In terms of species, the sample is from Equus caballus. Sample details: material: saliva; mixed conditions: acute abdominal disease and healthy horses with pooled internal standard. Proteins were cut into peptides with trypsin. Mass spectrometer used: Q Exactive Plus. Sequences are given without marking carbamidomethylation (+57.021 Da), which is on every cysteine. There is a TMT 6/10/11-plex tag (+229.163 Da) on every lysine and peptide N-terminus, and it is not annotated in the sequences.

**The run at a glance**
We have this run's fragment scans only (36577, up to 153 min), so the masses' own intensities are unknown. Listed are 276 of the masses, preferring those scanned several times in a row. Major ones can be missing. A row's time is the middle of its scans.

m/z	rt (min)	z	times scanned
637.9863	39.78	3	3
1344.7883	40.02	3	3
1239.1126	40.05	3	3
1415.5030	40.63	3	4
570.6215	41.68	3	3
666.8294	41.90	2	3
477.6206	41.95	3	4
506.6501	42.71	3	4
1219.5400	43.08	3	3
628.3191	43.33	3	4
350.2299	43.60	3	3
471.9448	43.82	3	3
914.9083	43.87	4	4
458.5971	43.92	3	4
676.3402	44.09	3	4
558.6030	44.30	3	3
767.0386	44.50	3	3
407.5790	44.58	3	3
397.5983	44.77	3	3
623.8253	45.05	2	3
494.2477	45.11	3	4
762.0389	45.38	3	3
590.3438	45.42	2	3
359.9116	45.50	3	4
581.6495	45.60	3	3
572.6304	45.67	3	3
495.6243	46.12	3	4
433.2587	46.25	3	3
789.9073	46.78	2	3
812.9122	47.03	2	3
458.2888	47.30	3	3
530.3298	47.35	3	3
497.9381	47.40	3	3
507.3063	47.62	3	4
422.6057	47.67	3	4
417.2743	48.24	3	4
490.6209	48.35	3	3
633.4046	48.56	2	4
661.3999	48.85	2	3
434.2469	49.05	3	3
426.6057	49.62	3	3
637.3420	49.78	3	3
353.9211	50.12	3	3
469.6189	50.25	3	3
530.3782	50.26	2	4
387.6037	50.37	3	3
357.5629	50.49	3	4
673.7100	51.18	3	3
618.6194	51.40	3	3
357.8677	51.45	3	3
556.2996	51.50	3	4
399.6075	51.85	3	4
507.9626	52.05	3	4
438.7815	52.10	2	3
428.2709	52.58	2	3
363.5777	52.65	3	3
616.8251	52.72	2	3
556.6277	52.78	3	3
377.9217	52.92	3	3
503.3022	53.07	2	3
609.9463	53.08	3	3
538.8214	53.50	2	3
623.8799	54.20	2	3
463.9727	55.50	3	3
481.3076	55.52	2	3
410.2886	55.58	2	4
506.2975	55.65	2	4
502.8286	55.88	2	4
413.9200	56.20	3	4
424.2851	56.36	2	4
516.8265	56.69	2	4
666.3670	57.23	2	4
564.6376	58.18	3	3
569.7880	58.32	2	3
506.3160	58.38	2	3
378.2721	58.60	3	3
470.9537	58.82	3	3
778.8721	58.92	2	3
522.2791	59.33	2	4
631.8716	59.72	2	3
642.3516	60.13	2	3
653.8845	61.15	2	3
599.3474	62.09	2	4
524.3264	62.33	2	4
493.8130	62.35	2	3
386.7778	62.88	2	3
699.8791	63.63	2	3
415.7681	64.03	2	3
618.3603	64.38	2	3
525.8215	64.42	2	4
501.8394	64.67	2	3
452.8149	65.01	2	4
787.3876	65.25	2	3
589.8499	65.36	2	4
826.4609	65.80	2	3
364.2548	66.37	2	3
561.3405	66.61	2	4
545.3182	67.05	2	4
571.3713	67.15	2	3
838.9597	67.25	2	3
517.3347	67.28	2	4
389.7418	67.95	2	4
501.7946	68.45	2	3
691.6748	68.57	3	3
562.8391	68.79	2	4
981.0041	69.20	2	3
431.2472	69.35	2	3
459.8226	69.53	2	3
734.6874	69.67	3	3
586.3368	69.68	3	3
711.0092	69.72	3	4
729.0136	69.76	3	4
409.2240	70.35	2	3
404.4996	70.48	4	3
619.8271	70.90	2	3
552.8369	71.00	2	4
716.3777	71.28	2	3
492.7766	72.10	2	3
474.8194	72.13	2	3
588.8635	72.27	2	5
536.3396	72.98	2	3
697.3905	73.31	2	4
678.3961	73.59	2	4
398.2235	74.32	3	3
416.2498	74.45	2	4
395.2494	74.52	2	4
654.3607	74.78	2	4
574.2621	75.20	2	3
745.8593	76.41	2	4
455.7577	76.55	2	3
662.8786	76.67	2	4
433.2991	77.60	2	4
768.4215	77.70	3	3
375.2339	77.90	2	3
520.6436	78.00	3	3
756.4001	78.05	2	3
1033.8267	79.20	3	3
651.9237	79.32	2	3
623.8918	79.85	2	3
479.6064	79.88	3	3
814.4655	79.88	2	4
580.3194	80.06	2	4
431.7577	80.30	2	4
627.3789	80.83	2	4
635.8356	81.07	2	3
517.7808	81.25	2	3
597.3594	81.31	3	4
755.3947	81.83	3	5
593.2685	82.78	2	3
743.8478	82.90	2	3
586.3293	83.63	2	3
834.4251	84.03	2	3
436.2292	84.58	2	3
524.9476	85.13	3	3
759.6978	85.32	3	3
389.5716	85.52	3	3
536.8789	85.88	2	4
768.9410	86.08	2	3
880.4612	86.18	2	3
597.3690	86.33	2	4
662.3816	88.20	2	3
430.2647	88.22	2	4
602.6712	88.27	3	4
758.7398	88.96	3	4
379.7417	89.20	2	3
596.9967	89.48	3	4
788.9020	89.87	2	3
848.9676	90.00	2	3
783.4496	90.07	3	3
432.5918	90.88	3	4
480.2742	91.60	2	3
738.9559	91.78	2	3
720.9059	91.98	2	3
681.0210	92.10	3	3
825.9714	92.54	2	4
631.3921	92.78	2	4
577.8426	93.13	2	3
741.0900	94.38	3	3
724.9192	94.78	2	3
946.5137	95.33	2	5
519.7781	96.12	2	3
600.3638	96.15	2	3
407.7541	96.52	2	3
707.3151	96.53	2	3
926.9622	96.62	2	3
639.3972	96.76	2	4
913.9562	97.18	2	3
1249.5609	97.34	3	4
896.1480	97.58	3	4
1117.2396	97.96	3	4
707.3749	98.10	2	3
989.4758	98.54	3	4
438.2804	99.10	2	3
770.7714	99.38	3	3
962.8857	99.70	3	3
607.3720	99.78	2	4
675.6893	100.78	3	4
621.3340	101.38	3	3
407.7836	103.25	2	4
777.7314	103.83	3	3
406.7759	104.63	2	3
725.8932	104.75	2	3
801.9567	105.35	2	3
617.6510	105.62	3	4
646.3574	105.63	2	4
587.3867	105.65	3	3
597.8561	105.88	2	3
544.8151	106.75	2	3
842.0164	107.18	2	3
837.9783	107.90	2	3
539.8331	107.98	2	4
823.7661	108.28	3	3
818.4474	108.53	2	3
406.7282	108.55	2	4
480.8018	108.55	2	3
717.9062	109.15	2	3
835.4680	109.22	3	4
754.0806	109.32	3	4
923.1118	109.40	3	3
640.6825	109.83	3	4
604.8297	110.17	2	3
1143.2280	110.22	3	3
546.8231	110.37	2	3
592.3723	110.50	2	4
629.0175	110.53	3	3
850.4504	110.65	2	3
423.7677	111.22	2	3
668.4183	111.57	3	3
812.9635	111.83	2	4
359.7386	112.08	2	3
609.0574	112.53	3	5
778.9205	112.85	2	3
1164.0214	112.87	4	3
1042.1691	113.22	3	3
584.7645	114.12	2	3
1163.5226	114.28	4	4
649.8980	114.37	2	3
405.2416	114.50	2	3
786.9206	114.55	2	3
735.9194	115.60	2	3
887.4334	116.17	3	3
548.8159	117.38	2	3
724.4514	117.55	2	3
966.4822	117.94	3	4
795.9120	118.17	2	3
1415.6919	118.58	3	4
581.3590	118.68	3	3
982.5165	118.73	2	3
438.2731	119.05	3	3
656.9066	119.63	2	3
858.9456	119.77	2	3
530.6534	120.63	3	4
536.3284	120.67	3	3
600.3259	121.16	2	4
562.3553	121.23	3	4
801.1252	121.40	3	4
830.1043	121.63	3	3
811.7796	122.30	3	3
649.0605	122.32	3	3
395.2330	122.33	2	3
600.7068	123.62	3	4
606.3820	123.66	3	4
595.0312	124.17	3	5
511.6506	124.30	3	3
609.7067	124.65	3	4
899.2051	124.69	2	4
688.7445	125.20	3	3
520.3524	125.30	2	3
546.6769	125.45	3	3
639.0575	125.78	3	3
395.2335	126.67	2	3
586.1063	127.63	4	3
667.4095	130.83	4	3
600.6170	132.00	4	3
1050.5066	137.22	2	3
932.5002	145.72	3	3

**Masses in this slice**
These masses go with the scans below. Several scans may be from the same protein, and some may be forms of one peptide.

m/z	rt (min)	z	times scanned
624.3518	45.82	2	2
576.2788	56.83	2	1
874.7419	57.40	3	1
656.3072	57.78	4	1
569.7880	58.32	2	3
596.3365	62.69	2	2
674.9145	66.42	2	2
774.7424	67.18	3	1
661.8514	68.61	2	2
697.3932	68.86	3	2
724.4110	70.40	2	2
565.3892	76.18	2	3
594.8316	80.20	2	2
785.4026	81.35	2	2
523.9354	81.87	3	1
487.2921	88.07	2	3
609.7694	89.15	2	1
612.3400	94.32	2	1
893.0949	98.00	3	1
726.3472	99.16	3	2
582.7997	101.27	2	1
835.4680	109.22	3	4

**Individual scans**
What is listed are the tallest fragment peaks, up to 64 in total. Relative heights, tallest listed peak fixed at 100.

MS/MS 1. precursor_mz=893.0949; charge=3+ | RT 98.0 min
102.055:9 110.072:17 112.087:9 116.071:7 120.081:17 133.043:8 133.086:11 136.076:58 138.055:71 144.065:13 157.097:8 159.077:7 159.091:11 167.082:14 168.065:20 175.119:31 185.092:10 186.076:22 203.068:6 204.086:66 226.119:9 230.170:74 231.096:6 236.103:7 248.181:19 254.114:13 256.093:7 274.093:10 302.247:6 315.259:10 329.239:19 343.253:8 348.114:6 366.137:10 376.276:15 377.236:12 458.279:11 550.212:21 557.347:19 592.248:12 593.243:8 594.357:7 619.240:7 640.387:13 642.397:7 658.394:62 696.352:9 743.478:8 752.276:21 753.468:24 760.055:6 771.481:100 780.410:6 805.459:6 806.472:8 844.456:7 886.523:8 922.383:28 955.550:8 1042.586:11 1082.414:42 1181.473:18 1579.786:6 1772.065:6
Suggested sequence: VEVTLP(+15.99)SSYDSAVCGLCGNMDR with an M+2 precursor
Confidence in the match: 0.75
Protein: Fc gamma binding protein (FCGBP, A0A3Q2I7S8), if the peptide is right
Ions assigned:
102.055 9 immonium E
110.072 17 ?
112.087 9 immonium R-NH3
116.071 7 ?
120.081 17 ?
133.043 8 immonium C(cam)
133.086 11 ?
136.076 58 immonium Y
138.055 71 ?
144.065 13 ?
157.097 8 ?
159.077 7 int. SA
159.091 11 ?
167.082 14 ?
168.065 20 ?
175.119 31 y1
185.092 10 ?
186.076 22 ?
203.068 6 ?
204.086 66 ?
226.119 9 ?
230.170 74 whole tag
231.096 6 ?
236.103 7 ?
248.181 19 ?
254.114 13 ?
256.093 7 ?
274.093 10 ?
302.247 6 ?
315.259 10 ?
329.239 19 b1
343.253 8 ?
348.114 6 ?
366.137 10 ?
376.276 15 ?
377.236 12 ?
458.279 11 b2
550.212 21 ?
557.347 19 b3
592.248 12 y5
593.243 8 ?
594.357 7 ?
619.240 7 ?
640.387 13 b4-H2O
642.397 7 ?
658.394 62 b4
696.352 9 ?
743.478 8 a5
752.276 21 y6
753.468 24 b5-H2O
760.055 6 ?
771.481 100 b5
780.410 6 ?
805.459 6 ?
806.472 8 ?
844.456 7 ?
886.523 8 ?
922.383 28 y8
955.550 8 ?
1042.586 11 ?
1082.414 42 y9
1181.473 18 y10
1579.786 6 ?
1772.065 6 ?

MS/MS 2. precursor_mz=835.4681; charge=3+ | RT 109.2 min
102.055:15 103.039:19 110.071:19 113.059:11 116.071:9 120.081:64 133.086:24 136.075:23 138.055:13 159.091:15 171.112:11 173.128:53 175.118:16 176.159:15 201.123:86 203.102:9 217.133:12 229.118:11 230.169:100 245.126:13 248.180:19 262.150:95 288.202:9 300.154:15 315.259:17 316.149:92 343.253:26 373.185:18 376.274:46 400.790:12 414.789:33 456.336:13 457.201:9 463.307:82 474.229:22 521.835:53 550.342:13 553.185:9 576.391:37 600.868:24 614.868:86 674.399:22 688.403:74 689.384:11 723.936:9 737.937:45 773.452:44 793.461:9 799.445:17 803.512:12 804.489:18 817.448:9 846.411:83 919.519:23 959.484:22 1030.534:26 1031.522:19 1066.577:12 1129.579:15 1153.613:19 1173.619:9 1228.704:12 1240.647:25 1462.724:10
Suggested sequence: KLQVDGEFVALPFQPDSR
Confidence in the match: 0.99
Protein: Fc gamma binding protein (FCGBP, A0A3Q2I7S8)
Ions assigned:
102.055 15 immonium E
103.039 19 ?
110.071 19 ?
113.059 11 ?
116.071 9 ?
120.081 64 immonium F
133.086 24 ?
136.075 23 ?
138.055 13 ?
159.091 15 ?
171.112 11 ?
173.128 53 ?
175.118 16 y1
176.159 15 ?
201.123 86 ?
203.102 9 ?
217.133 12 ?
229.118 11 ?
230.169 100 whole tag
245.126 13 y2-NH3
248.180 19 ?
262.150 95 y2
288.202 9 ?
300.154 15 ?
315.259 17 ?
316.149 92 ?
343.253 26 ?
373.185 18 int. PFQ
376.274 46 ?
400.790 12 ?
414.789 33 b3++
456.336 13 ?
457.201 9 y4-NH3
463.307 82 ?
474.229 22 y4
521.835 53 b5++
550.342 13 b6++
553.185 9 ?
576.391 37 ?
600.868 24 ?
614.868 86 b7++
674.399 22 ?
688.403 74 b8++
689.384 11 ?
723.936 9 ?
737.937 45 b9++
773.452 44 b10++
793.461 9 ?
799.445 17 ?
803.512 12 ?
804.489 18 ?
817.448 9 ?
846.411 83 y7
919.519 23 ?
959.484 22 y8
1030.534 26 y9
1031.522 19 ?
1066.577 12 ?
1129.579 15 y10
1153.613 19 ?
1173.619 9 ?
1228.704 12 ?
1240.647 25 ?
1462.724 10 y13

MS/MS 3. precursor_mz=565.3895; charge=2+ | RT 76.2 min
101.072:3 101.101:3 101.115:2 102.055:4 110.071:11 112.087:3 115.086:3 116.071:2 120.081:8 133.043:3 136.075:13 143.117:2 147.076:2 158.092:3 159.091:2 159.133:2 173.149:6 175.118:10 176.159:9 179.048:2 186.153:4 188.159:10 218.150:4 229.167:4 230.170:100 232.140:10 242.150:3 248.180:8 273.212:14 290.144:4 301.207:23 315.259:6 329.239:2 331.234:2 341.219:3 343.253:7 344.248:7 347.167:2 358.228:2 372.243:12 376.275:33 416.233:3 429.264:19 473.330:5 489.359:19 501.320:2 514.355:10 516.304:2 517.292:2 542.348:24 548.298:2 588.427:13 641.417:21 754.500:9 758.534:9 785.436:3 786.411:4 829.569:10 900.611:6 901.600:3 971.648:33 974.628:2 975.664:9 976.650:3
Suggested sequence: AAGIVIK
Confidence in the match: 0.99
Protein: Fc gamma binding protein (FCGBP, A0A3Q2I7S8)
Ions assigned:
101.072 3 ?
101.101 3 ?
101.115 2 ?
102.055 4 ?
110.071 11 ?
112.087 3 ?
115.086 3 ?
116.071 2 ?
120.081 8 ?
133.043 3 ?
136.075 13 ?
143.117 2 ?
147.076 2 ?
158.092 3 ?
159.091 2 ?
159.133 2 ?
173.149 6 ?
175.118 10 ?
176.159 9 ?
179.048 2 ?
186.153 4 ?
188.159 10 ?
218.150 4 ?
229.167 4 ?
230.170 100 whole tag
232.140 10 ?
242.150 3 int. AGI
248.180 8 ?
273.212 14 a1
290.144 4 ?
301.207 23 b1
315.259 6 ?
329.239 2 ?
331.234 2 ?
341.219 3 int. AGIV
343.253 7 ?
344.248 7 a2
347.167 2 ?
358.228 2 ?
372.243 12 b2
376.275 33 y1
416.233 3 ?
429.264 19 b3
473.330 5 ?
489.359 19 y2
501.320 2 ?
514.355 10 a4
516.304 2 ?
517.292 2 ?
542.348 24 b4
548.298 2 ?
588.427 13 y3
641.417 21 b5
754.500 9 b6
758.534 9 y5
785.436 3 ?
786.411 4 ?
829.569 10 y6
900.611 6 ?
901.600 3 ?
971.648 33 ?
974.628 2 ?
975.664 9 ?
976.650 3 ?

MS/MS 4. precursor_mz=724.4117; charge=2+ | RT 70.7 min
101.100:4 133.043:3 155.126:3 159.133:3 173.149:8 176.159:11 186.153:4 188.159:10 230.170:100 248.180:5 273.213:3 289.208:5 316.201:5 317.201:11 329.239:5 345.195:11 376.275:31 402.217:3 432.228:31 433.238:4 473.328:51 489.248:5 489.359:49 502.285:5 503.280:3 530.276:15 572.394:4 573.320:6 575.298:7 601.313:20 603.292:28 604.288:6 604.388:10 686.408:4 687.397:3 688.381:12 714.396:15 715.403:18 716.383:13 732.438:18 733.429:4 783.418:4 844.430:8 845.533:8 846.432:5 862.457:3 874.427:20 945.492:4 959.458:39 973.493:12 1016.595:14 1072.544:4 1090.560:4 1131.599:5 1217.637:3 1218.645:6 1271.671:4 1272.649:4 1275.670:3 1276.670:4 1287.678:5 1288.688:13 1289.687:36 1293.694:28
Suggested sequence: DGQAICVPK with an M+2 precursor
Confidence in the match: 0.90
Protein: Fc gamma binding protein (FCGBP, A0A3Q2I7S8)
Ions assigned:
101.100 4 ?
133.043 3 immonium C(cam)
155.126 3 ?
159.133 3 ?
173.149 8 ?
176.159 11 ?
186.153 4 ?
188.159 10 ?
230.170 100 whole tag
248.180 5 ?
273.213 3 ?
289.208 5 ?
316.201 5 ?
317.201 11 a1
329.239 5 ?
345.195 11 b1
376.275 31 y1
402.217 3 b2
432.228 31 ?
433.238 4 ?
473.328 51 y2
489.248 5 ?
489.359 49 ?
502.285 5 a3
503.280 3 ?
530.276 15 b3
572.394 4 y3
573.320 6 a4
575.298 7 ?
601.313 20 b4
603.292 28 ?
604.288 6 ?
604.388 10 ?
686.408 4 ?
687.397 3 ?
688.381 12 ?
714.396 15 b5
715.403 18 y4-NH3
716.383 13 ?
732.438 18 ?
733.429 4 ?
783.418 4 ?
844.430 8 ?
845.533 8 ?
846.432 5 a6
862.457 3 ?
874.427 20 b6
945.492 4 ?
959.458 39 ?
973.493 12 b7
1016.595 14 ?
1072.544 4 ?
1090.560 4 ?
1131.599 5 ?
1217.637 3 ?
1218.645 6 ?
1271.671 4 ?
1272.649 4 ?
1275.670 3 ?
1276.670 4 ?
1287.678 5 ?
1288.688 13 ?
1289.687 36 ?
1293.694 28 ?

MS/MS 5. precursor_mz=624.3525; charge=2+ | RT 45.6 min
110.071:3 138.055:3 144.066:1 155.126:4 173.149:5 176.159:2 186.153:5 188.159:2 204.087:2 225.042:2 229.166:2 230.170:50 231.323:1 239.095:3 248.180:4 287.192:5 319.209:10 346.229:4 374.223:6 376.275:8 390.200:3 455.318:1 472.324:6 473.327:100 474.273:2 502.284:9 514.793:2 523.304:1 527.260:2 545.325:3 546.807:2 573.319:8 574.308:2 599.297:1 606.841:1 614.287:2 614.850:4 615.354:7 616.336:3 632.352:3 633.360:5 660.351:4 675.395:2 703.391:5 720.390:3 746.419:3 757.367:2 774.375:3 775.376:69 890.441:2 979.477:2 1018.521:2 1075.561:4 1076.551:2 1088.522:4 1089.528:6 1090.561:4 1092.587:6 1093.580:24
Suggested sequence: GSQASDPK
Confidence in the match: 0.99
Protein: Fc gamma binding protein (FCGBP, A0A3Q2I7S8)
Ions assigned:
110.071 3 ?
138.055 3 ?
144.066 1 ?
155.126 4 ?
173.149 5 ?
176.159 2 ?
186.153 5 ?
188.159 2 ?
204.087 2 ?
225.042 2 ?
229.166 2 ?
230.170 50 whole tag
231.323 1 ?
239.095 3 ?
248.180 4 ?
287.192 5 b1
319.209 10 ?
346.229 4 a2
374.223 6 b2
376.275 8 y1
390.200 3 ?
455.318 1 y2-H2O
472.324 6 ?
473.327 100 y2
474.273 2 ?
502.284 9 b3
514.793 2 ?
523.304 1 ?
527.260 2 ?
545.325 3 a4
546.807 2 ?
573.319 8 b4
574.308 2 ?
599.297 1 ?
606.841 1 ?
614.287 2 ?
614.850 4 ?
615.354 7 prec-H2O++
616.336 3 ?
632.352 3 a5
633.360 5 ?
660.351 4 b5
675.395 2 y4
703.391 5 ?
720.390 3 ?
746.419 3 y5
757.367 2 b6-H2O
774.375 3 ?
775.376 69 b6
890.441 2 ?
979.477 2 ?
1018.521 2 ?
1075.561 4 ?
1076.551 2 ?
1088.522 4 ?
1089.528 6 ?
1090.561 4 ?
1092.587 6 ?
1093.580 24 ?

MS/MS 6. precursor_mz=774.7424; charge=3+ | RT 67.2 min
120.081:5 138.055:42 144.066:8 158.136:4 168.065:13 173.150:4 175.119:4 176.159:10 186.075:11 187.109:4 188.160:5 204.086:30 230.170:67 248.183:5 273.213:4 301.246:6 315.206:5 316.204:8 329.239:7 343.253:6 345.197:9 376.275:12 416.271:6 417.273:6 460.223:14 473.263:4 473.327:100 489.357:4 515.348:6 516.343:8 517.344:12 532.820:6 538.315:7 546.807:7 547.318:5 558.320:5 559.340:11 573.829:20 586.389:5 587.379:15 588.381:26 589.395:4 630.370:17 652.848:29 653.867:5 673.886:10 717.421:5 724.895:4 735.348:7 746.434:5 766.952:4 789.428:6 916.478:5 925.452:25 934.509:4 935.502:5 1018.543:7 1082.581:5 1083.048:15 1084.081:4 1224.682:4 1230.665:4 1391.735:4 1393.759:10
Compared with scan 5, the neutral mass is about 1074.51 Da heavier. Shared peaks include that scan's y1, y2 and y5.
Suggested sequence: DDFQKPDGSQASDPK
Confidence in the match: 0.99
Protein: Fc gamma binding protein (FCGBP, A0A3Q2I7S8)
Ions assigned:
120.081 5 immonium F
138.055 42 ?
144.066 8 ?
158.136 4 ?
168.065 13 ?
173.150 4 ?
175.119 4 ?
176.159 10 ?
186.075 11 ?
187.109 4 ?
188.160 5 ?
204.086 30 ?
230.170 67 whole tag
248.183 5 ?
273.213 4 ?
301.246 6 ?
315.206 5 ?
316.204 8 ?
329.239 7 ?
343.253 6 ?
345.197 9 b1
376.275 12 y1
416.271 6 ?
417.273 6 ?
460.223 14 b2
473.263 4 ?
473.327 100 y2
489.357 4 ?
515.348 6 ?
516.343 8 ?
517.344 12 ?
532.820 6 ?
538.315 7 ?
546.807 7 b5++
547.318 5 ?
558.320 5 ?
559.340 11 ?
573.829 20 ?
586.389 5 ?
587.379 15 ?
588.381 26 ?
589.395 4 ?
630.370 17 ?
652.848 29 b7++
653.867 5 ?
673.886 10 ?
717.421 5 ?
724.895 4 ?
735.348 7 b4
746.434 5 y5
766.952 4 ?
789.428 6 ?
916.478 5 ?
925.452 25 b13++
934.509 4 ?
935.502 5 ?
1018.543 7 y8
1082.581 5 ?
1083.048 15 ?
1084.081 4 ?
1224.682 4 ?
1230.665 4 ?
1391.735 4 ?
1393.759 10 ?

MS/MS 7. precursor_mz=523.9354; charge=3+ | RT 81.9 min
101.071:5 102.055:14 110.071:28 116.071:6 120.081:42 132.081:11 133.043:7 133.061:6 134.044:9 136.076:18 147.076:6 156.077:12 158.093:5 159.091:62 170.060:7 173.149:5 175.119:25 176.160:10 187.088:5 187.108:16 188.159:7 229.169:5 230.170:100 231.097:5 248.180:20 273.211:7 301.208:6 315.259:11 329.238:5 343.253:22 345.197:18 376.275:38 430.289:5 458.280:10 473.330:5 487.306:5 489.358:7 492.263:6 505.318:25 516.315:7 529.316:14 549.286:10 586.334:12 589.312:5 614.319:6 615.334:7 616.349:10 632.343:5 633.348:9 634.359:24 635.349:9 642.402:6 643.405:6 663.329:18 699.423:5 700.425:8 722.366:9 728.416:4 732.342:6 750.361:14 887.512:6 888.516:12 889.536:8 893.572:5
Suggested sequence: DFGNSWEEK
Confidence in the match: 0.99
Protein: Fc gamma binding protein (FCGBP, A0A3Q2I7S8)
Ions assigned:
101.071 5 ?
102.055 14 immonium E
110.071 28 ?
116.071 6 ?
120.081 42 immonium F
132.081 11 ?
133.043 7 ?
133.061 6 ?
134.044 9 ?
136.076 18 ?
147.076 6 ?
156.077 12 ?
158.093 5 ?
159.091 62 immonium W
170.060 7 ?
173.149 5 ?
175.119 25 ?
176.160 10 ?
187.088 5 ?
187.108 16 ?
188.159 7 ?
229.169 5 ?
230.170 100 whole tag
231.097 5 ?
248.180 20 ?
273.211 7 ?
301.208 6 ?
315.259 11 ?
329.238 5 ?
343.253 22 ?
345.197 18 b1
376.275 38 y1
430.289 5 ?
458.280 10 ?
473.330 5 ?
487.306 5 y2-H2O
489.358 7 ?
492.263 6 b2
505.318 25 y2
516.315 7 ?
529.316 14 ?
549.286 10 b3
586.334 12 ?
589.312 5 ?
614.319 6 ?
615.334 7 ?
616.349 10 y3-H2O
632.343 5 ?
633.348 9 ?
634.359 24 y3
635.349 9 ?
642.402 6 ?
643.405 6 ?
663.329 18 b4
699.423 5 ?
700.425 8 ?
722.366 9 a5
728.416 4 ?
732.342 6 ?
750.361 14 b5
887.512 6 ?
888.516 12 ?
889.536 8 ?
893.572 5 ?

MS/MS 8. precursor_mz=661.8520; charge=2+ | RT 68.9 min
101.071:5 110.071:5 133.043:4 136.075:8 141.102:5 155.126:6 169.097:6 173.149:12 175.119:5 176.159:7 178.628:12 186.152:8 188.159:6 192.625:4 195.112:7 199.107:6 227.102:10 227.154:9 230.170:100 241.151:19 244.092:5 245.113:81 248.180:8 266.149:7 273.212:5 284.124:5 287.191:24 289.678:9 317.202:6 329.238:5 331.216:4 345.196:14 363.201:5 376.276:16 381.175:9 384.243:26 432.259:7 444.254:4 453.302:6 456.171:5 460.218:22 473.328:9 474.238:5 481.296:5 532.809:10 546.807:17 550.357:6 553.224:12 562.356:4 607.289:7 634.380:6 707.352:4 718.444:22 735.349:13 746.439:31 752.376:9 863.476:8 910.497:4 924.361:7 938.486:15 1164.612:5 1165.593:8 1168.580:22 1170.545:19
Against scan 6, the neutral mass is about 999.52 Da lighter. The peaks in common include scan 6's b1, b2, b4 and b5++.
Suggested sequence: DDFQKPD
Confidence in the match: 0.70
Protein: Fc gamma binding protein (FCGBP, A0A3Q2I7S8), if the peptide is right
Ions assigned:
101.071 5 immonium Q
110.071 5 ?
133.043 4 ?
136.075 8 ?
141.102 5 ?
155.126 6 ?
169.097 6 ?
173.149 12 ?
175.119 5 ?
176.159 7 ?
178.628 12 ?
186.152 8 ?
188.159 6 ?
192.625 4 ?
195.112 7 ?
199.107 6 ?
227.102 10 ?
227.154 9 ?
230.170 100 whole tag
241.151 19 ?
244.092 5 ?
245.113 81 ?
248.180 8 ?
266.149 7 ?
273.212 5 ?
284.124 5 ?
287.191 24 ?
289.678 9 ?
317.202 6 a1
329.238 5 ?
331.216 4 ?
345.196 14 b1
363.201 5 ?
376.276 16 ?
381.175 9 ?
384.243 26 ?
432.259 7 ?
444.254 4 ?
453.302 6 ?
456.171 5 ?
460.218 22 b2
473.328 9 ?
474.238 5 ?
481.296 5 ?
532.809 10 ?
546.807 17 b5++
550.357 6 ?
553.224 12 ?
562.356 4 ?
607.289 7 b3
634.380 6 ?
707.352 4 a4
718.444 22 ?
735.349 13 b4
746.439 31 ?
752.376 9 ?
863.476 8 y5
910.497 4 ?
924.361 7 ?
938.486 15 ?
1164.612 5 ?
1165.593 8 ?
1168.580 22 ?
1170.545 19 ?

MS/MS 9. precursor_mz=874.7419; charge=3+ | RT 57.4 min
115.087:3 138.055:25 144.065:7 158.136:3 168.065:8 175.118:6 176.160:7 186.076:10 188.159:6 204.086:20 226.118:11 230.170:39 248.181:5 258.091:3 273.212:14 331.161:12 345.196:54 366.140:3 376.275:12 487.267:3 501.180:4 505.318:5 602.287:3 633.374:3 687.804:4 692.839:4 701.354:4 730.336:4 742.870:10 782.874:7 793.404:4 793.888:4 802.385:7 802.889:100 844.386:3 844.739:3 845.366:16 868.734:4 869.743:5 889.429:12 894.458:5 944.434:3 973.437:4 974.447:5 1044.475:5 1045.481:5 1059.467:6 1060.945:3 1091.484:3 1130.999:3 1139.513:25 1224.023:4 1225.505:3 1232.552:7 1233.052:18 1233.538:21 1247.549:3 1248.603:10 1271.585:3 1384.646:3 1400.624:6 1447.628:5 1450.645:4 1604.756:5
Suggested sequence: DPCQDVNCRPQETCQEK
Confidence in the match: 0.99
Protein: Fc gamma binding protein (FCGBP, A0A3Q2I7S8)
Ions assigned:
115.087 3 ?
138.055 25 ?
144.065 7 ?
158.136 3 ?
168.065 8 ?
175.118 6 ?
176.160 7 ?
186.076 10 ?
188.159 6 ?
204.086 20 ?
226.118 11 ?
230.170 39 whole tag
248.181 5 ?
258.091 3 ?
273.212 14 ?
331.161 12 ?
345.196 54 b1
366.140 3 ?
376.275 12 y1
487.267 3 ?
501.180 4 int. PCQD
505.318 5 y2
602.287 3 b3
633.374 3 y3
687.804 4 b9++
692.839 4 ?
701.354 4 ?
730.336 4 b4
742.870 10 ?
782.874 7 y10++
793.404 4 y4
793.888 4 ?
802.385 7 ?
802.889 100 ?
844.386 3 ?
844.739 3 ?
845.366 16 b5
868.734 4 prec-H2O+++
869.743 5 ?
889.429 12 y12++
894.458 5 y5
944.434 3 b6
973.437 4 ?
974.447 5 ?
1044.475 5 ?
1045.481 5 ?
1059.467 6 b15++
1060.945 3 ?
1091.484 3 ?
1130.999 3 y16-NH3++
1139.513 25 y16++
1224.023 4 ?
1225.505 3 ?
1232.552 7 ?
1233.052 18 ?
1233.538 21 ?
1247.549 3 ?
1248.603 10 y8
1271.585 3 ?
1384.646 3 ?
1400.624 6 ?
1447.628 5 ?
1450.645 4 ?
1604.756 5 ?

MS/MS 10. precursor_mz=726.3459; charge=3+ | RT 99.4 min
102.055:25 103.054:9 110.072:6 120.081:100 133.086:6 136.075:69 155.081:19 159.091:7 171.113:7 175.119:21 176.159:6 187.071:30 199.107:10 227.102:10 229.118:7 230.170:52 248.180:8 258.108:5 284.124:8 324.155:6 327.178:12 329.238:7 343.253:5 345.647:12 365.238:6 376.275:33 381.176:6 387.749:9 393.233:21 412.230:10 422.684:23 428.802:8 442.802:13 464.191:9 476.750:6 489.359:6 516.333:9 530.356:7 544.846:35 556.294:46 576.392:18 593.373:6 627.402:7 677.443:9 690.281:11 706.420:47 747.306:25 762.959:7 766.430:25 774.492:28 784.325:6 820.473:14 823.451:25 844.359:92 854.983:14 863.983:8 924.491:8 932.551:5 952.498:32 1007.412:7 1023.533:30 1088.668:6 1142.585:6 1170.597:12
Suggested sequence: YYPLGEAFYPGPECER
Confidence in the match: 0.99
Protein: Fc gamma binding protein (FCGBP, A0A3Q2I7S8)
Ions assigned:
102.055 25 immonium E
103.054 9 ?
110.072 6 ?
120.081 100 immonium F
133.086 6 ?
136.075 69 immonium Y
155.081 19 int. PG
159.091 7 ?
171.113 7 int. LG
175.119 21 y1
176.159 6 ?
187.071 30 int. GE
199.107 10 int. PE-CO
227.102 10 int. PE
229.118 7 ?
230.170 52 whole tag
248.180 8 ?
258.108 5 int. GEA
284.124 8 int. GPE
324.155 6 ?
327.178 12 ?
329.238 7 ?
343.253 5 ?
345.647 12 y5++
365.238 6 a1
376.275 33 ?
381.176 6 int. PGPE
387.749 9 ?
393.233 21 b1
412.230 10 ?
422.684 23 y7++
428.802 8 ?
442.802 13 ?
464.191 9 y3
476.750 6 ?
489.359 6 ?
516.333 9 ?
530.356 7 ?
544.846 35 ?
556.294 46 b2
576.392 18 ?
593.373 6 ?
627.402 7 ?
677.443 9 ?
690.281 11 y5
706.420 47 ?
747.306 25 y6
762.959 7 ?
766.430 25 b4
774.492 28 ?
784.325 6 ?
820.473 14 ?
823.451 25 b5
844.359 92 y7
854.983 14 ?
863.983 8 ?
924.491 8 ?
932.551 5 ?
952.498 32 b6
1007.412 7 y8
1023.533 30 b7
1088.668 6 ?
1142.585 6 ?
1170.597 12 b8

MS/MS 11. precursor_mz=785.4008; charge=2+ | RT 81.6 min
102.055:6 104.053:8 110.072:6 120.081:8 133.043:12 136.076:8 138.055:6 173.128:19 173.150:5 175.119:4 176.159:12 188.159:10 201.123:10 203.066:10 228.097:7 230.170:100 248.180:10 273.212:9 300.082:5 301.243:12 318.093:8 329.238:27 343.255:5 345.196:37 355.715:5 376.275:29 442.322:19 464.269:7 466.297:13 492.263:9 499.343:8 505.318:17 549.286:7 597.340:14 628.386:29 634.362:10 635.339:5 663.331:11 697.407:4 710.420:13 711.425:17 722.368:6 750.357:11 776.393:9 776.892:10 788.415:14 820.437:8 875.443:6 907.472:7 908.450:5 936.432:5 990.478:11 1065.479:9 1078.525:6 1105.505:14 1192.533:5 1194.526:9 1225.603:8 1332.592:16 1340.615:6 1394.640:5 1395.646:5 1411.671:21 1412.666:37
Same neutral mass as scan 7, in a different charge state and at about the same time. The peaks in common include that scan's b1, b2, b3, b4, b5, y1, y2 and y3.
Suggested sequence: DFGNSWEEK
Confidence in the match: 0.99
Protein: Fc gamma binding protein (FCGBP, A0A3Q2I7S8)
Ions assigned:
102.055 6 immonium E
104.053 8 ?
110.072 6 ?
120.081 8 immonium F
133.043 12 ?
136.076 8 ?
138.055 6 ?
173.128 19 ?
173.150 5 ?
175.119 4 ?
176.159 12 ?
188.159 10 ?
201.123 10 ?
203.066 10 ?
228.097 7 ?
230.170 100 whole tag
248.180 10 ?
273.212 9 ?
300.082 5 ?
301.243 12 ?
318.093 8 ?
329.238 27 ?
343.255 5 ?
345.196 37 b1
355.715 5 ?
376.275 29 y1
442.322 19 ?
464.269 7 a2
466.297 13 ?
492.263 9 b2
499.343 8 ?
505.318 17 y2
549.286 7 b3
597.340 14 ?
628.386 29 ?
634.362 10 y3
635.339 5 ?
663.331 11 b4
697.407 4 ?
710.420 13 ?
711.425 17 ?
722.368 6 a5
750.357 11 b5
776.393 9 prec-H2O++
776.892 10 prec-NH3++
788.415 14 ?
820.437 8 y4
875.443 6 ?
907.472 7 y5
908.450 5 a6
936.432 5 b6
990.478 11 ?
1065.479 9 b7
1078.525 6 y7
1105.505 14 ?
1192.533 5 ?
1194.526 9 b8
1225.603 8 y8
1332.592 16 ?
1340.615 6 ?
1394.640 5 ?
1395.646 5 ?
1411.671 21 ?
1412.666 37 ?

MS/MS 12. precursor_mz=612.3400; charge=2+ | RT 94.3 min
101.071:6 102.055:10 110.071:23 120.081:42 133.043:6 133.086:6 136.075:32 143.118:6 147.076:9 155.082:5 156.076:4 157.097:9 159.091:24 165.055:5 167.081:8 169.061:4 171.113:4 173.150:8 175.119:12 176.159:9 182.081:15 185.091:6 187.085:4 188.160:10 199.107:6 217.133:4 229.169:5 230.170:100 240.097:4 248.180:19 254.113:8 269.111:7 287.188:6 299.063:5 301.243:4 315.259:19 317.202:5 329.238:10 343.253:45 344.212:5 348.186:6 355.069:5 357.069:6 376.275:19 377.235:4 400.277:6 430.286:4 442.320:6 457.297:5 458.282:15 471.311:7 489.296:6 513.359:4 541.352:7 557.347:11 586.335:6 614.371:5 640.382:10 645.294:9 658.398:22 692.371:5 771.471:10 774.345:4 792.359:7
Suggested sequence: VEVTLPSSY
Confidence in the match: 0.99
Protein: Fc gamma binding protein (FCGBP, A0A3Q2I7S8)
Ions assigned:
101.071 6 ?
102.055 10 immonium E
110.071 23 ?
120.081 42 ?
133.043 6 ?
133.086 6 ?
136.075 32 immonium Y
143.118 6 ?
147.076 9 ?
155.082 5 ?
156.076 4 ?
157.097 9 ?
159.091 24 ?
165.055 5 ?
167.081 8 ?
169.061 4 ?
171.113 4 ?
173.150 8 ?
175.119 12 ?
176.159 9 ?
182.081 15 y1
185.091 6 ?
187.085 4 ?
188.160 10 ?
199.107 6 ?
217.133 4 ?
229.169 5 ?
230.170 100 whole tag
240.097 4 ?
248.180 19 ?
254.113 8 ?
269.111 7 y2
287.188 6 ?
299.063 5 ?
301.243 4 a1
315.259 19 ?
317.202 5 ?
329.238 10 b1
343.253 45 ?
344.212 5 ?
348.186 6 ?
355.069 5 ?
357.069 6 ?
376.275 19 ?
377.235 4 ?
400.277 6 ?
430.286 4 a2
442.320 6 ?
457.297 5 ?
458.282 15 b2
471.311 7 ?
489.296 6 ?
513.359 4 ?
541.352 7 ?
557.347 11 b3
586.335 6 ?
614.371 5 ?
640.382 10 b4-H2O
645.294 9 ?
658.398 22 b4
692.371 5 ?
771.471 10 b5
774.345 4 ?
792.359 7 ?

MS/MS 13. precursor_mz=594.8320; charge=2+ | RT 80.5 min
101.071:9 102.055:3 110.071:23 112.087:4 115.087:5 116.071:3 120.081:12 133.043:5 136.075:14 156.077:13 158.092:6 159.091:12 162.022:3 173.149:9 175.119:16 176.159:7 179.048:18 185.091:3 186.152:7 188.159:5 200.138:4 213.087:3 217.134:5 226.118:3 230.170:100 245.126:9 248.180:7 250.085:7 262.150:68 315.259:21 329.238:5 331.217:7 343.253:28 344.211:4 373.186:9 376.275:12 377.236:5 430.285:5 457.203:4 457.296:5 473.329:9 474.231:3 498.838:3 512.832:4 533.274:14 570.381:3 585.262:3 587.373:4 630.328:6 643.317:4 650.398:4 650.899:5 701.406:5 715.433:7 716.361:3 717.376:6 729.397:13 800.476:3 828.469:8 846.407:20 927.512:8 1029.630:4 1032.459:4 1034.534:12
Against scan 2, the neutral mass is about 1315.73 Da lighter. Recurring here: that scan's y1, y2, y4 and y7.
Suggested sequence: LPFQPDSR
Confidence in the match: 0.98
Protein: Fc gamma binding protein (FCGBP, A0A3Q2I7S8)
Ions assigned:
101.071 9 immonium Q
102.055 3 ?
110.071 23 ?
112.087 4 immonium R-NH3
115.087 5 ?
116.071 3 ?
120.081 12 immonium F
133.043 5 ?
136.075 14 ?
156.077 13 ?
158.092 6 y1-NH3
159.091 12 ?
162.022 3 ?
173.149 9 ?
175.119 16 y1
176.159 7 ?
179.048 18 ?
185.091 3 ?
186.152 7 ?
188.159 5 ?
200.138 4 ?
213.087 3 ?
217.134 5 ?
226.118 3 ?
230.170 100 whole tag
245.126 9 y2-NH3
248.180 7 ?
250.085 7 ?
262.150 68 y2
315.259 21 a1
329.238 5 ?
331.217 7 ?
343.253 28 b1
344.211 4 ?
373.186 9 int. PFQ
376.275 12 ?
377.236 5 ?
430.285 5 ?
457.203 4 y4-NH3
457.296 5 ?
473.329 9 ?
474.231 3 y4
498.838 3 ?
512.832 4 ?
533.274 14 ?
570.381 3 ?
585.262 3 y5-NH3
587.373 4 b3
630.328 6 ?
643.317 4 ?
650.398 4 ?
650.899 5 ?
701.406 5 ?
715.433 7 b4
716.361 3 ?
717.376 6 ?
729.397 13 ?
800.476 3 ?
828.469 8 ?
846.407 20 y7
927.512 8 b6
1029.630 4 ?
1032.459 4 ?
1034.534 12 ?

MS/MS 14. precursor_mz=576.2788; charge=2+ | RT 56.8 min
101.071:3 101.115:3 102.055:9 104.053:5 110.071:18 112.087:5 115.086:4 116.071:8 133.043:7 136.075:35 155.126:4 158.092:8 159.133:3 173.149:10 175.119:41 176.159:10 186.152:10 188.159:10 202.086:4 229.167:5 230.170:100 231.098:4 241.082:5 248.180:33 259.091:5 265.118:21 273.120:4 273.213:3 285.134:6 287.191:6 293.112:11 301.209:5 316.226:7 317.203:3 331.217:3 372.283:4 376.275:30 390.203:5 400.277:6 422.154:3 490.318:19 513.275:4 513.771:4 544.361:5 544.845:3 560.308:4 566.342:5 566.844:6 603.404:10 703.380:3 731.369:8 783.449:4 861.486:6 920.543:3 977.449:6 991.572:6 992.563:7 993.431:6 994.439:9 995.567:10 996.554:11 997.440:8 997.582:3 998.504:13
Suggested sequence: GLCGNMDR
Confidence in the match: 0.50
Protein: Fc gamma binding protein (FCGBP, A0A3Q2I7S8), if the peptide is right
Ions assigned:
101.071 3 ?
101.115 3 ?
102.055 9 ?
104.053 5 immonium M
110.071 18 ?
112.087 5 immonium R-NH3
115.086 4 ?
116.071 8 ?
133.043 7 immonium C(cam)
136.075 35 ?
155.126 4 ?
158.092 8 y1-NH3
159.133 3 ?
173.149 10 ?
175.119 41 y1
176.159 10 ?
186.152 10 ?
188.159 10 ?
202.086 4 ?
229.167 5 ?
230.170 100 whole tag
231.098 4 ?
241.082 5 ?
248.180 33 ?
259.091 5 ?
265.118 21 ?
273.120 4 y2-NH3
273.213 3 ?
285.134 6 ?
287.191 6 b1
293.112 11 ?
301.209 5 ?
316.226 7 ?
317.203 3 ?
331.217 3 ?
372.283 4 a2
376.275 30 ?
390.203 5 ?
400.277 6 b2
422.154 3 ?
490.318 19 ?
513.275 4 ?
513.771 4 ?
544.361 5 ?
544.845 3 ?
560.308 4 b3
566.342 5 ?
566.844 6 ?
603.404 10 ?
703.380 3 a5
731.369 8 b5
783.449 4 ?
861.486 6 ?
920.543 3 ?
977.449 6 b7
991.572 6 ?
992.563 7 ?
993.431 6 ?
994.439 9 ?
995.567 10 ?
996.554 11 ?
997.440 8 ?
997.582 3 ?
998.504 13 ?

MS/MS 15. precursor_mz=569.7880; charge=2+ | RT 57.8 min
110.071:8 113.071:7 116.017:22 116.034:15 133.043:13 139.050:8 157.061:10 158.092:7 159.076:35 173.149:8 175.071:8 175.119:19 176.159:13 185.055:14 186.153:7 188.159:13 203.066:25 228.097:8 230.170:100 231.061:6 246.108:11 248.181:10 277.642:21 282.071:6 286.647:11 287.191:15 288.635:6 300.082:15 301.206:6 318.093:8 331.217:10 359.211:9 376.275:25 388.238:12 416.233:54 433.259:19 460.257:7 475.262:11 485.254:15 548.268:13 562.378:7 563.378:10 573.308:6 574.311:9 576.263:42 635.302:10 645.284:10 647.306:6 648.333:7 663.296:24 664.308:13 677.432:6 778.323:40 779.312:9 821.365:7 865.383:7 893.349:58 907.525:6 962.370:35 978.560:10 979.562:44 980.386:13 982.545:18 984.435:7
Suggested sequence: FDGDSNVR
Confidence in the match: 0.80
Protein: Fc gamma binding protein (FCGBP, A0A3Q2I7S8), if the peptide is right
Ions assigned:
110.071 8 ?
113.071 7 ?
116.017 22 ?
116.034 15 ?
133.043 13 ?
139.050 8 ?
157.061 10 ?
158.092 7 y1-NH3
159.076 35 ?
173.149 8 ?
175.071 8 ?
175.119 19 y1
176.159 13 ?
185.055 14 ?
186.153 7 ?
188.159 13 ?
203.066 25 ?
228.097 8 ?
230.170 100 whole tag
231.061 6 ?
246.108 11 ?
248.181 10 ?
277.642 21 ?
282.071 6 ?
286.647 11 y5-H2O++
287.191 15 ?
288.635 6 ?
300.082 15 ?
301.206 6 ?
318.093 8 ?
331.217 10 ?
359.211 9 ?
376.275 25 ?
388.238 12 ?
416.233 54 ?
433.259 19 ?
460.257 7 ?
475.262 11 y4
485.254 15 ?
548.268 13 ?
562.378 7 ?
563.378 10 ?
573.308 6 ?
574.311 9 ?
576.263 42 ?
635.302 10 ?
645.284 10 ?
647.306 6 y6
648.333 7 ?
663.296 24 ?
664.308 13 b4
677.432 6 ?
778.323 40 ?
779.312 9 ?
821.365 7 ?
865.383 7 b6
893.349 58 ?
907.525 6 ?
962.370 35 ?
978.560 10 ?
979.562 44 ?
980.386 13 ?
982.545 18 ?
984.435 7 ?

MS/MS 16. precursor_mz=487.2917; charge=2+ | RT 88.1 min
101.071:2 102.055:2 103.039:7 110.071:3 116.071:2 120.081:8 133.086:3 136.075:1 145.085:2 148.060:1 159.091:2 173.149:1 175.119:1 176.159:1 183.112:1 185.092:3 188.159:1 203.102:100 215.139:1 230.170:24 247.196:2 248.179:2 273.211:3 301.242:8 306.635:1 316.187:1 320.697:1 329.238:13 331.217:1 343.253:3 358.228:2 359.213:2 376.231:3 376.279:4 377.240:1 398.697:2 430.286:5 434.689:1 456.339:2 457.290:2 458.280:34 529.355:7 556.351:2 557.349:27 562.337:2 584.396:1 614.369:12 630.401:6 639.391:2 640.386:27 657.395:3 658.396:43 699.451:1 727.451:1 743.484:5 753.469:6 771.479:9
Compared with scan 12, the neutral mass is about 250.10 Da lighter. Recurring here: that scan's b1, b2, b3, b4 and b5.
Suggested sequence: VEVTLPS
Confidence in the match: 0.90
Protein: Fc gamma binding protein (FCGBP, A0A3Q2I7S8)
Ions assigned:
101.071 2 ?
102.055 2 immonium E
103.039 7 ?
110.071 3 ?
116.071 2 ?
120.081 8 ?
133.086 3 ?
136.075 1 ?
145.085 2 ?
148.060 1 ?
159.091 2 ?
173.149 1 ?
175.119 1 ?
176.159 1 ?
183.112 1 ?
185.092 3 y2-H2O
188.159 1 ?
203.102 100 y2
215.139 1 int. TL
230.170 24 whole tag
247.196 2 ?
248.179 2 ?
273.211 3 ?
301.242 8 a1
306.635 1 ?
316.187 1 y3
320.697 1 ?
329.238 13 b1
331.217 1 ?
343.253 3 ?
358.228 2 ?
359.213 2 ?
376.231 3 ?
376.279 4 ?
377.240 1 ?
398.697 2 ?
430.286 5 a2
434.689 1 ?
456.339 2 ?
457.290 2 ?
458.280 34 b2
529.355 7 a3
556.351 2 ?
557.349 27 b3
562.337 2 ?
584.396 1 ?
614.369 12 ?
630.401 6 a4
639.391 2 ?
640.386 27 b4-H2O
657.395 3 ?
658.396 43 b4
699.451 1 ?
727.451 1 ?
743.484 5 a5
753.469 6 b5-H2O
771.479 9 b5

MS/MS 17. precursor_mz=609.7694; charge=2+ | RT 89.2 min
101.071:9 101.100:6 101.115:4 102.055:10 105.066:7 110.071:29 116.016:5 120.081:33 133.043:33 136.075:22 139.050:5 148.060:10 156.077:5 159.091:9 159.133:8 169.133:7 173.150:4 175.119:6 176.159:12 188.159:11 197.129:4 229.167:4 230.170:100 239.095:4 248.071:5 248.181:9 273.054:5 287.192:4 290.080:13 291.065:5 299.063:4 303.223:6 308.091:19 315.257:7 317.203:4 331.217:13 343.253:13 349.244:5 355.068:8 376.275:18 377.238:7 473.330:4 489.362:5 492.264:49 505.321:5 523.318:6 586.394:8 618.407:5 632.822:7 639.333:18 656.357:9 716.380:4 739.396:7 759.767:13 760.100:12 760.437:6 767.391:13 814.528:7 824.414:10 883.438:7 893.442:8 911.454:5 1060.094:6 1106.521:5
Suggested sequence: FDFQGSCE
Confidence in the match: 0.99
Protein: Fc gamma binding protein (FCGBP, A0A3Q2I7S8)
Ions assigned:
101.071 9 immonium Q
101.100 6 ?
101.115 4 ?
102.055 10 immonium E
105.066 7 ?
110.071 29 ?
116.016 5 ?
120.081 33 immonium F
133.043 33 immonium C(cam)
136.075 22 ?
139.050 5 ?
148.060 10 y1
156.077 5 ?
159.091 9 ?
159.133 8 ?
169.133 7 ?
173.150 4 ?
175.119 6 ?
176.159 12 ?
188.159 11 ?
197.129 4 ?
229.167 4 ?
230.170 100 whole tag
239.095 4 ?
248.071 5 ?
248.181 9 ?
273.054 5 ?
287.192 4 ?
290.080 13 y2-H2O
291.065 5 ?
299.063 4 ?
303.223 6 ?
308.091 19 y2
315.257 7 ?
317.203 4 ?
331.217 13 ?
343.253 13 ?
349.244 5 a1
355.068 8 ?
376.275 18 ?
377.238 7 b1
473.330 4 ?
489.362 5 ?
492.264 49 b2
505.321 5 ?
523.318 6 ?
586.394 8 ?
618.407 5 ?
632.822 7 ?
639.333 18 b3
656.357 9 ?
716.380 4 ?
739.396 7 a4
759.767 13 ?
760.100 12 ?
760.437 6 ?
767.391 13 b4
814.528 7 ?
824.414 10 b5
883.438 7 ?
893.442 8 b6-H2O
911.454 5 ?
1060.094 6 ?
1106.521 5 ?

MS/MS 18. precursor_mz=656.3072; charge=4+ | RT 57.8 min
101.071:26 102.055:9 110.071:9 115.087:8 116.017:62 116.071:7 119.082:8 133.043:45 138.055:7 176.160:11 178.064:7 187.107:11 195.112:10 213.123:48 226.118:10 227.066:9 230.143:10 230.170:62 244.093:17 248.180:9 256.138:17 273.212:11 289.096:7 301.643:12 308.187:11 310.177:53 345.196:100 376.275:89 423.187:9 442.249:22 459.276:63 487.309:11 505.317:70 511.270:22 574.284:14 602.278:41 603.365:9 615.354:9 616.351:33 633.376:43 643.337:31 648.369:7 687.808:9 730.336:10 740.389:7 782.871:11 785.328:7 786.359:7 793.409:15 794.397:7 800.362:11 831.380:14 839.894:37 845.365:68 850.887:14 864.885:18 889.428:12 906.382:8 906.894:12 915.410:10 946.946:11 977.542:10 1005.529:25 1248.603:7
Same neutral mass as scan 9, at another charge and at about the same time. Shared peaks include scan 9's b9++, y1, y2, y3, y4, y8, y10++ and y12++.
Suggested sequence: DPCQDVNCRPQETCQEK
Confidence in the match: 0.99
Protein: Fc gamma binding protein (FCGBP, A0A3Q2I7S8)
Ions assigned:
101.071 26 immonium Q
102.055 9 immonium E
110.071 9 ?
115.087 8 ?
116.017 62 ?
116.071 7 ?
119.082 8 ?
133.043 45 immonium C(cam)
138.055 7 ?
176.160 11 ?
178.064 7 ?
187.107 11 ?
195.112 10 ?
213.123 48 ?
226.118 10 int. PQ
227.066 9 ?
230.143 10 ?
230.170 62 whole tag
244.093 17 int. QD
248.180 9 ?
256.138 17 ?
273.212 11 ?
289.096 7 int. CQ
301.643 12 ?
308.187 11 y3-H2O++
310.177 53 ?
345.196 100 b1
376.275 89 y1
423.187 9 ?
442.249 22 b2
459.276 63 ?
487.309 11 y2-H2O
505.317 70 y2
511.270 22 ?
574.284 14 a3
602.278 41 b3
603.365 9 ?
615.354 9 ?
616.351 33 y3-NH3
633.376 43 y3
643.337 31 ?
648.369 7 ?
687.808 9 b9++
730.336 10 b4
740.389 7 ?
782.871 11 y10++
785.328 7 ?
786.359 7 ?
793.409 15 y4
794.397 7 ?
800.362 11 b11++
831.380 14 y11-NH3++
839.894 37 y11++
845.365 68 b5
850.887 14 ?
864.885 18 b12++
889.428 12 y12++
906.382 8 ?
906.894 12 b13-NH3++
915.410 10 b13++
946.946 11 y13++
977.542 10 ?
1005.529 25 ?
1248.603 7 y8

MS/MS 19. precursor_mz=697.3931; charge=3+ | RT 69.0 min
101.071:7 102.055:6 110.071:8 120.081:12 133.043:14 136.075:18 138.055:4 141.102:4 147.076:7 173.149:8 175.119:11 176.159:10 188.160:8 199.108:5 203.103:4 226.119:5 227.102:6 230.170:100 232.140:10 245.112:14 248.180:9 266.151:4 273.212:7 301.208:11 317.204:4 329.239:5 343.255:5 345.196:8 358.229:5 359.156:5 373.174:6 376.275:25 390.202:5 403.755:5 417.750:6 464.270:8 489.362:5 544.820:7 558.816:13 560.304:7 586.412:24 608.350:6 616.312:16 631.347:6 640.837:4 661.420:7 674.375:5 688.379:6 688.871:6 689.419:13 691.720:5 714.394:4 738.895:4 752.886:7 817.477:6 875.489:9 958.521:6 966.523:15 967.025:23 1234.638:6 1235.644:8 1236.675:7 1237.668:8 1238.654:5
Suggested sequence: SCKPGQVCEPLK
Confidence in the match: 0.99
Protein: Fc gamma binding protein (FCGBP, A0A3Q2I7S8)
Ions assigned:
101.071 7 immonium Q
102.055 6 immonium E
110.071 8 ?
120.081 12 ?
133.043 14 immonium C(cam)
136.075 18 ?
138.055 4 ?
141.102 4 ?
147.076 7 ?
173.149 8 ?
175.119 11 ?
176.159 10 ?
188.160 8 ?
199.108 5 ?
203.103 4 ?
226.119 5 ?
227.102 6 ?
230.170 100 whole tag
232.140 10 ?
245.112 14 ?
248.180 9 ?
266.151 4 ?
273.212 7 ?
301.208 11 ?
317.204 4 b1
329.239 5 ?
343.255 5 ?
345.196 8 ?
358.229 5 y4++
359.156 5 ?
373.174 6 ?
376.275 25 y1
390.202 5 ?
403.755 5 ?
417.750 6 b3++
464.270 8 ?
489.362 5 y2
544.820 7 ?
558.816 13 b6++
560.304 7 ?
586.412 24 y3
608.350 6 b7++
616.312 16 ?
631.347 6 ?
640.837 4 ?
661.420 7 ?
674.375 5 ?
688.379 6 ?
688.871 6 ?
689.419 13 ?
691.720 5 prec-NH3+++
714.394 4 ?
738.895 4 ?
752.886 7 b9++
817.477 6 b3-NH3
875.489 9 y5
958.521 6 ?
966.523 15 ?
967.025 23 ?
1234.638 6 ?
1235.644 8 ?
1236.675 7 ?
1237.668 8 ?
1238.654 5 ?

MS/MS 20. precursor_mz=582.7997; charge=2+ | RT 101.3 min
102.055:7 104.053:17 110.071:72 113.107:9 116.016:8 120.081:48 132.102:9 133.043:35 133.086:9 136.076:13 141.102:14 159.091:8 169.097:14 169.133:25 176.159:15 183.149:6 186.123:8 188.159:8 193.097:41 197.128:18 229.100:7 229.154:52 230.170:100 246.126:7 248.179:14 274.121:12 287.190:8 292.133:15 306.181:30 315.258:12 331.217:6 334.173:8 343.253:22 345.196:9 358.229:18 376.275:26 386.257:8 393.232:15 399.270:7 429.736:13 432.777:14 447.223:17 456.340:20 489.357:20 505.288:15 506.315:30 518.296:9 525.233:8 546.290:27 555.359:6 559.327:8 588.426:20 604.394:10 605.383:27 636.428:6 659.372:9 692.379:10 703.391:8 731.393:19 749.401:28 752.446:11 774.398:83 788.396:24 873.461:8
Suggested sequence: GCVLDVCL
Confidence in the match: 0.99
Protein: Fc gamma binding protein (FCGBP, A0A3Q2I7S8)
Ions assigned:
102.055 7 ?
104.053 17 ?
110.071 72 ?
113.107 9 ?
116.016 8 ?
120.081 48 ?
132.102 9 y1
133.043 35 immonium C(cam)
133.086 9 ?
136.076 13 ?
141.102 14 ?
159.091 8 ?
169.097 14 ?
169.133 25 ?
176.159 15 ?
183.149 6 ?
186.123 8 ?
188.159 8 ?
193.097 41 ?
197.128 18 ?
229.100 7 ?
229.154 52 ?
230.170 100 whole tag
246.126 7 ?
248.179 14 ?
274.121 12 y2-H2O
287.190 8 b1
292.133 15 y2
306.181 30 ?
315.258 12 ?
331.217 6 ?
334.173 8 ?
343.253 22 ?
345.196 9 ?
358.229 18 ?
376.275 26 ?
386.257 8 ?
393.232 15 ?
399.270 7 ?
429.736 13 ?
432.777 14 ?
447.223 17 b2
456.340 20 ?
489.357 20 ?
505.288 15 ?
506.315 30 ?
518.296 9 a3
525.233 8 ?
546.290 27 b3
555.359 6 ?
559.327 8 ?
588.426 20 ?
604.394 10 ?
605.383 27 ?
636.428 6 ?
659.372 9 b4
692.379 10 ?
703.391 8 ?
731.393 19 ?
749.401 28 ?
752.446 11 ?
774.398 83 b5
788.396 24 ?
873.461 8 b6

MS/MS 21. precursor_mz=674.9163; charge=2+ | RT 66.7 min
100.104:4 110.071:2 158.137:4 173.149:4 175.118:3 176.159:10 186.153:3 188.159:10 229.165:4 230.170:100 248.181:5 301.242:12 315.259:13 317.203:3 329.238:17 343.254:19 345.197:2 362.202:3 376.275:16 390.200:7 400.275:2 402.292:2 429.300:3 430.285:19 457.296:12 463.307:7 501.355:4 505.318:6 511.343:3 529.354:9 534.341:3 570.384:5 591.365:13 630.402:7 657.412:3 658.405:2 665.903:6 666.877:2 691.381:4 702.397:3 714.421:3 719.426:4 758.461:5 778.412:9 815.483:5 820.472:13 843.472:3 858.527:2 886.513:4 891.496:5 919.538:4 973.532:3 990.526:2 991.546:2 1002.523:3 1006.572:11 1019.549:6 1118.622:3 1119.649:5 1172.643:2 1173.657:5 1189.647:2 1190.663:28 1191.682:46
Suggested sequence: LSVTQGASK
Confidence in the match: 0.99
Protein: Fc gamma binding protein (FCGBP, A0A3Q2I7S8)
Ions assigned:
100.104 4 ?
110.071 2 ?
158.137 4 ?
173.149 4 ?
175.118 3 ?
176.159 10 ?
186.153 3 ?
188.159 10 ?
229.165 4 ?
230.170 100 whole tag
248.181 5 ?
301.242 12 ?
315.259 13 a1
317.203 3 ?
329.238 17 ?
343.254 19 b1
345.197 2 ?
362.202 3 ?
376.275 16 y1
390.200 7 ?
400.275 2 ?
402.292 2 a2
429.300 3 ?
430.285 19 b2
457.296 12 ?
463.307 7 y2
501.355 4 a3
505.318 6 ?
511.343 3 b3-H2O
529.354 9 b3
534.341 3 y3
570.384 5 ?
591.365 13 y4
630.402 7 b4
657.412 3 ?
658.405 2 ?
665.903 6 prec-H2O++
666.877 2 ?
691.381 4 ?
702.397 3 y5-NH3
714.421 3 ?
719.426 4 y5
758.461 5 b5
778.412 9 ?
815.483 5 b6
820.472 13 y6
843.472 3 ?
858.527 2 a7
886.513 4 b7
891.496 5 ?
919.538 4 y7
973.532 3 ?
990.526 2 ?
991.546 2 ?
1002.523 3 ?
1006.572 11 y8
1019.549 6 ?
1118.622 3 ?
1119.649 5 ?
1172.643 2 ?
1173.657 5 ?
1189.647 2 ?
1190.663 28 ?
1191.682 46 ?

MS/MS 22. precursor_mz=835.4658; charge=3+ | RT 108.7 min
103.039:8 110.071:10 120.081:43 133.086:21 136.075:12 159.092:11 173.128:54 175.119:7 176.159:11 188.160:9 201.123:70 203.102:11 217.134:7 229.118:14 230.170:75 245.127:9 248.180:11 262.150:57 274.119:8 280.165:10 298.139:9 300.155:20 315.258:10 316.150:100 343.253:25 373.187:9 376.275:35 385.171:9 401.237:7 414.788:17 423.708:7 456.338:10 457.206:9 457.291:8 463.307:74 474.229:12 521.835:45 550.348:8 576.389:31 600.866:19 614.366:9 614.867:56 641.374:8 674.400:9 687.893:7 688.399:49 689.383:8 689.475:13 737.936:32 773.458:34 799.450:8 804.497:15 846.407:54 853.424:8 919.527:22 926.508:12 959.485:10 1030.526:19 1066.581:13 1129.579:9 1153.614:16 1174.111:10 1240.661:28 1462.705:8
Same precursor as scan 2. Recurring here: that scan's b9++, b10++, y1, y2, y4, y7, y8 and y9.
Suggested sequence: KLQVDGEFVALPFQPDSR
Confidence in the match: 0.99
Protein: Fc gamma binding protein (FCGBP, A0A3Q2I7S8)
Ions assigned:
103.039 8 ?
110.071 10 ?
120.081 43 immonium F
133.086 21 ?
136.075 12 ?
159.092 11 ?
173.128 54 ?
175.119 7 y1
176.159 11 ?
188.160 9 ?
201.123 70 ?
203.102 11 ?
217.134 7 ?
229.118 14 ?
230.170 75 whole tag
245.127 9 y2-NH3
248.180 11 ?
262.150 57 y2
274.119 8 ?
280.165 10 ?
298.139 9 ?
300.155 20 ?
315.258 10 ?
316.150 100 ?
343.253 25 ?
373.187 9 int. PFQ
376.275 35 ?
385.171 9 ?
401.237 7 ?
414.788 17 b3++
423.708 7 y7++
456.338 10 ?
457.206 9 y4-NH3
457.291 8 ?
463.307 74 ?
474.229 12 y4
521.835 45 b5++
550.348 8 b6++
576.389 31 ?
600.866 19 ?
614.366 9 ?
614.867 56 b7++
641.374 8 ?
674.400 9 ?
687.893 7 ?
688.399 49 b8++
689.383 8 ?
689.475 13 ?
737.936 32 b9++
773.458 34 b10++
799.450 8 ?
804.497 15 ?
846.407 54 y7
853.424 8 ?
919.527 22 ?
926.508 12 ?
959.485 10 y8
1030.526 19 y9
1066.581 13 ?
1129.579 9 ?
1153.614 16 ?
1174.111 10 ?
1240.661 28 ?
1462.705 8 ?

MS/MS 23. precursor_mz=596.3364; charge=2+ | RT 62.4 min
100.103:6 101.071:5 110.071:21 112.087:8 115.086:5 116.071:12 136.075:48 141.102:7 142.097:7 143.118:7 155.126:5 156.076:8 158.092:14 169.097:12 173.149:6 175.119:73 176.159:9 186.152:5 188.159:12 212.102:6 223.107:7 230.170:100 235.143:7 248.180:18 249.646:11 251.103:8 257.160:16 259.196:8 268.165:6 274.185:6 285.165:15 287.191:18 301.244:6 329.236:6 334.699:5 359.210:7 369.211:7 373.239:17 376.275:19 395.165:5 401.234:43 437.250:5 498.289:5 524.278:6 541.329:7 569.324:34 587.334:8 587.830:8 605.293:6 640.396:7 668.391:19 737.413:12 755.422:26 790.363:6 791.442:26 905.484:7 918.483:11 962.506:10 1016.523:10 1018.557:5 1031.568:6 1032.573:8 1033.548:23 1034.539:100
Suggested sequence: GNPAVSYVR
Confidence in the match: 0.99
Protein: Fc gamma binding protein (FCGBP, A0A3Q2I7S8)
Ions assigned:
100.103 6 ?
101.071 5 ?
110.071 21 ?
112.087 8 immonium R-NH3
115.086 5 ?
116.071 12 ?
136.075 48 immonium Y
141.102 7 int. PA-CO
142.097 7 ?
143.118 7 ?
155.126 5 ?
156.076 8 ?
158.092 14 y1-NH3
169.097 12 int. PA
173.149 6 ?
175.119 73 y1
176.159 9 ?
186.152 5 ?
188.159 12 ?
212.102 6 int. NP
223.107 7 int. SY-CO
230.170 100 whole tag
235.143 7 ?
248.180 18 ?
249.646 11 ?
251.103 8 int. SY
257.160 16 y2-NH3
259.196 8 a1
268.165 6 int. PAV
274.185 6 y2
285.165 15 ?
287.191 18 b1
301.244 6 ?
329.236 6 ?
334.699 5 ?
359.210 7 ?
369.211 7 ?
373.239 17 a2
376.275 19 ?
395.165 5 ?
401.234 43 b2
437.250 5 y3
498.289 5 b3
524.278 6 y4
541.329 7 a4
569.324 34 b4
587.334 8 prec-H2O++
587.830 8 prec-NH3++
605.293 6 ?
640.396 7 a5
668.391 19 b5
737.413 12 b6-H2O
755.422 26 b6
790.363 6 ?
791.442 26 y7
905.484 7 y8
918.483 11 b7
962.506 10 ?
1016.523 10 ?
1018.557 5 ?
1031.568 6 ?
1032.573 8 ?
1033.548 23 ?
1034.539 100 ?

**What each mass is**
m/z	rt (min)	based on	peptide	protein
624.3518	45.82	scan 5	GSQASDPK	FCGBP
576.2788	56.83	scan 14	GLCGNMDR (uncertain)	FCGBP, if the peptide is right
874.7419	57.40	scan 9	DPCQDVNCRPQETCQEK	FCGBP
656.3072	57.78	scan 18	DPCQDVNCRPQETCQEK	FCGBP
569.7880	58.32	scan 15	FDGDSNVR (uncertain)	FCGBP, if the peptide is right
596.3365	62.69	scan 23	GNPAVSYVR	FCGBP
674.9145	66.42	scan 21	LSVTQGASK	FCGBP
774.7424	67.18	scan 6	DDFQKPDGSQASDPK	FCGBP
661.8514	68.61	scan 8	DDFQKPD (uncertain)	FCGBP, if the peptide is right
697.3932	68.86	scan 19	SCKPGQVCEPLK	FCGBP
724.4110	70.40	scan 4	DGQAICVPK with an M+2 precursor	FCGBP
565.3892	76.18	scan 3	AAGIVIK	FCGBP
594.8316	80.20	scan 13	LPFQPDSR	FCGBP
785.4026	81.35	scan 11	DFGNSWEEK	FCGBP
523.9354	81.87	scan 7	DFGNSWEEK	FCGBP
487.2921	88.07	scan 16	VEVTLPS	FCGBP
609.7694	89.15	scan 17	FDFQGSCE	FCGBP
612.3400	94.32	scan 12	VEVTLPSSY	FCGBP
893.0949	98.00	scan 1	VEVTLP(+15.99)SSYDSAVCGLCGNMDR with an M+2 precursor (uncertain)	FCGBP, if the peptide is right
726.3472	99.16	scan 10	YYPLGEAFYPGPECER	FCGBP
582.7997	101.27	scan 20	GCVLDVCL	FCGBP
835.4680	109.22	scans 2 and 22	KLQVDGEFVALPFQPDSR	FCGBP

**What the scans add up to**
- Scans 2, 3, 4, 5, 6, 7, 9, 10, 11, 12, 13, 16, 17, 18, 19, 20, 21, 22 and 23: 16 peptides of Fc gamma binding protein (FCGBP, A0A3Q2I7S8). These scans cover residues 1102-1125, 1322-1333, 1342-1367, 1424-1432, 1471-1479, 1498-1506, 1603-1610, 1631-1637, 1787-1794, 1849-1866 and 2097-2112 of its 2702 residues. Scans 1, 8, 14 and 15 may belong here too.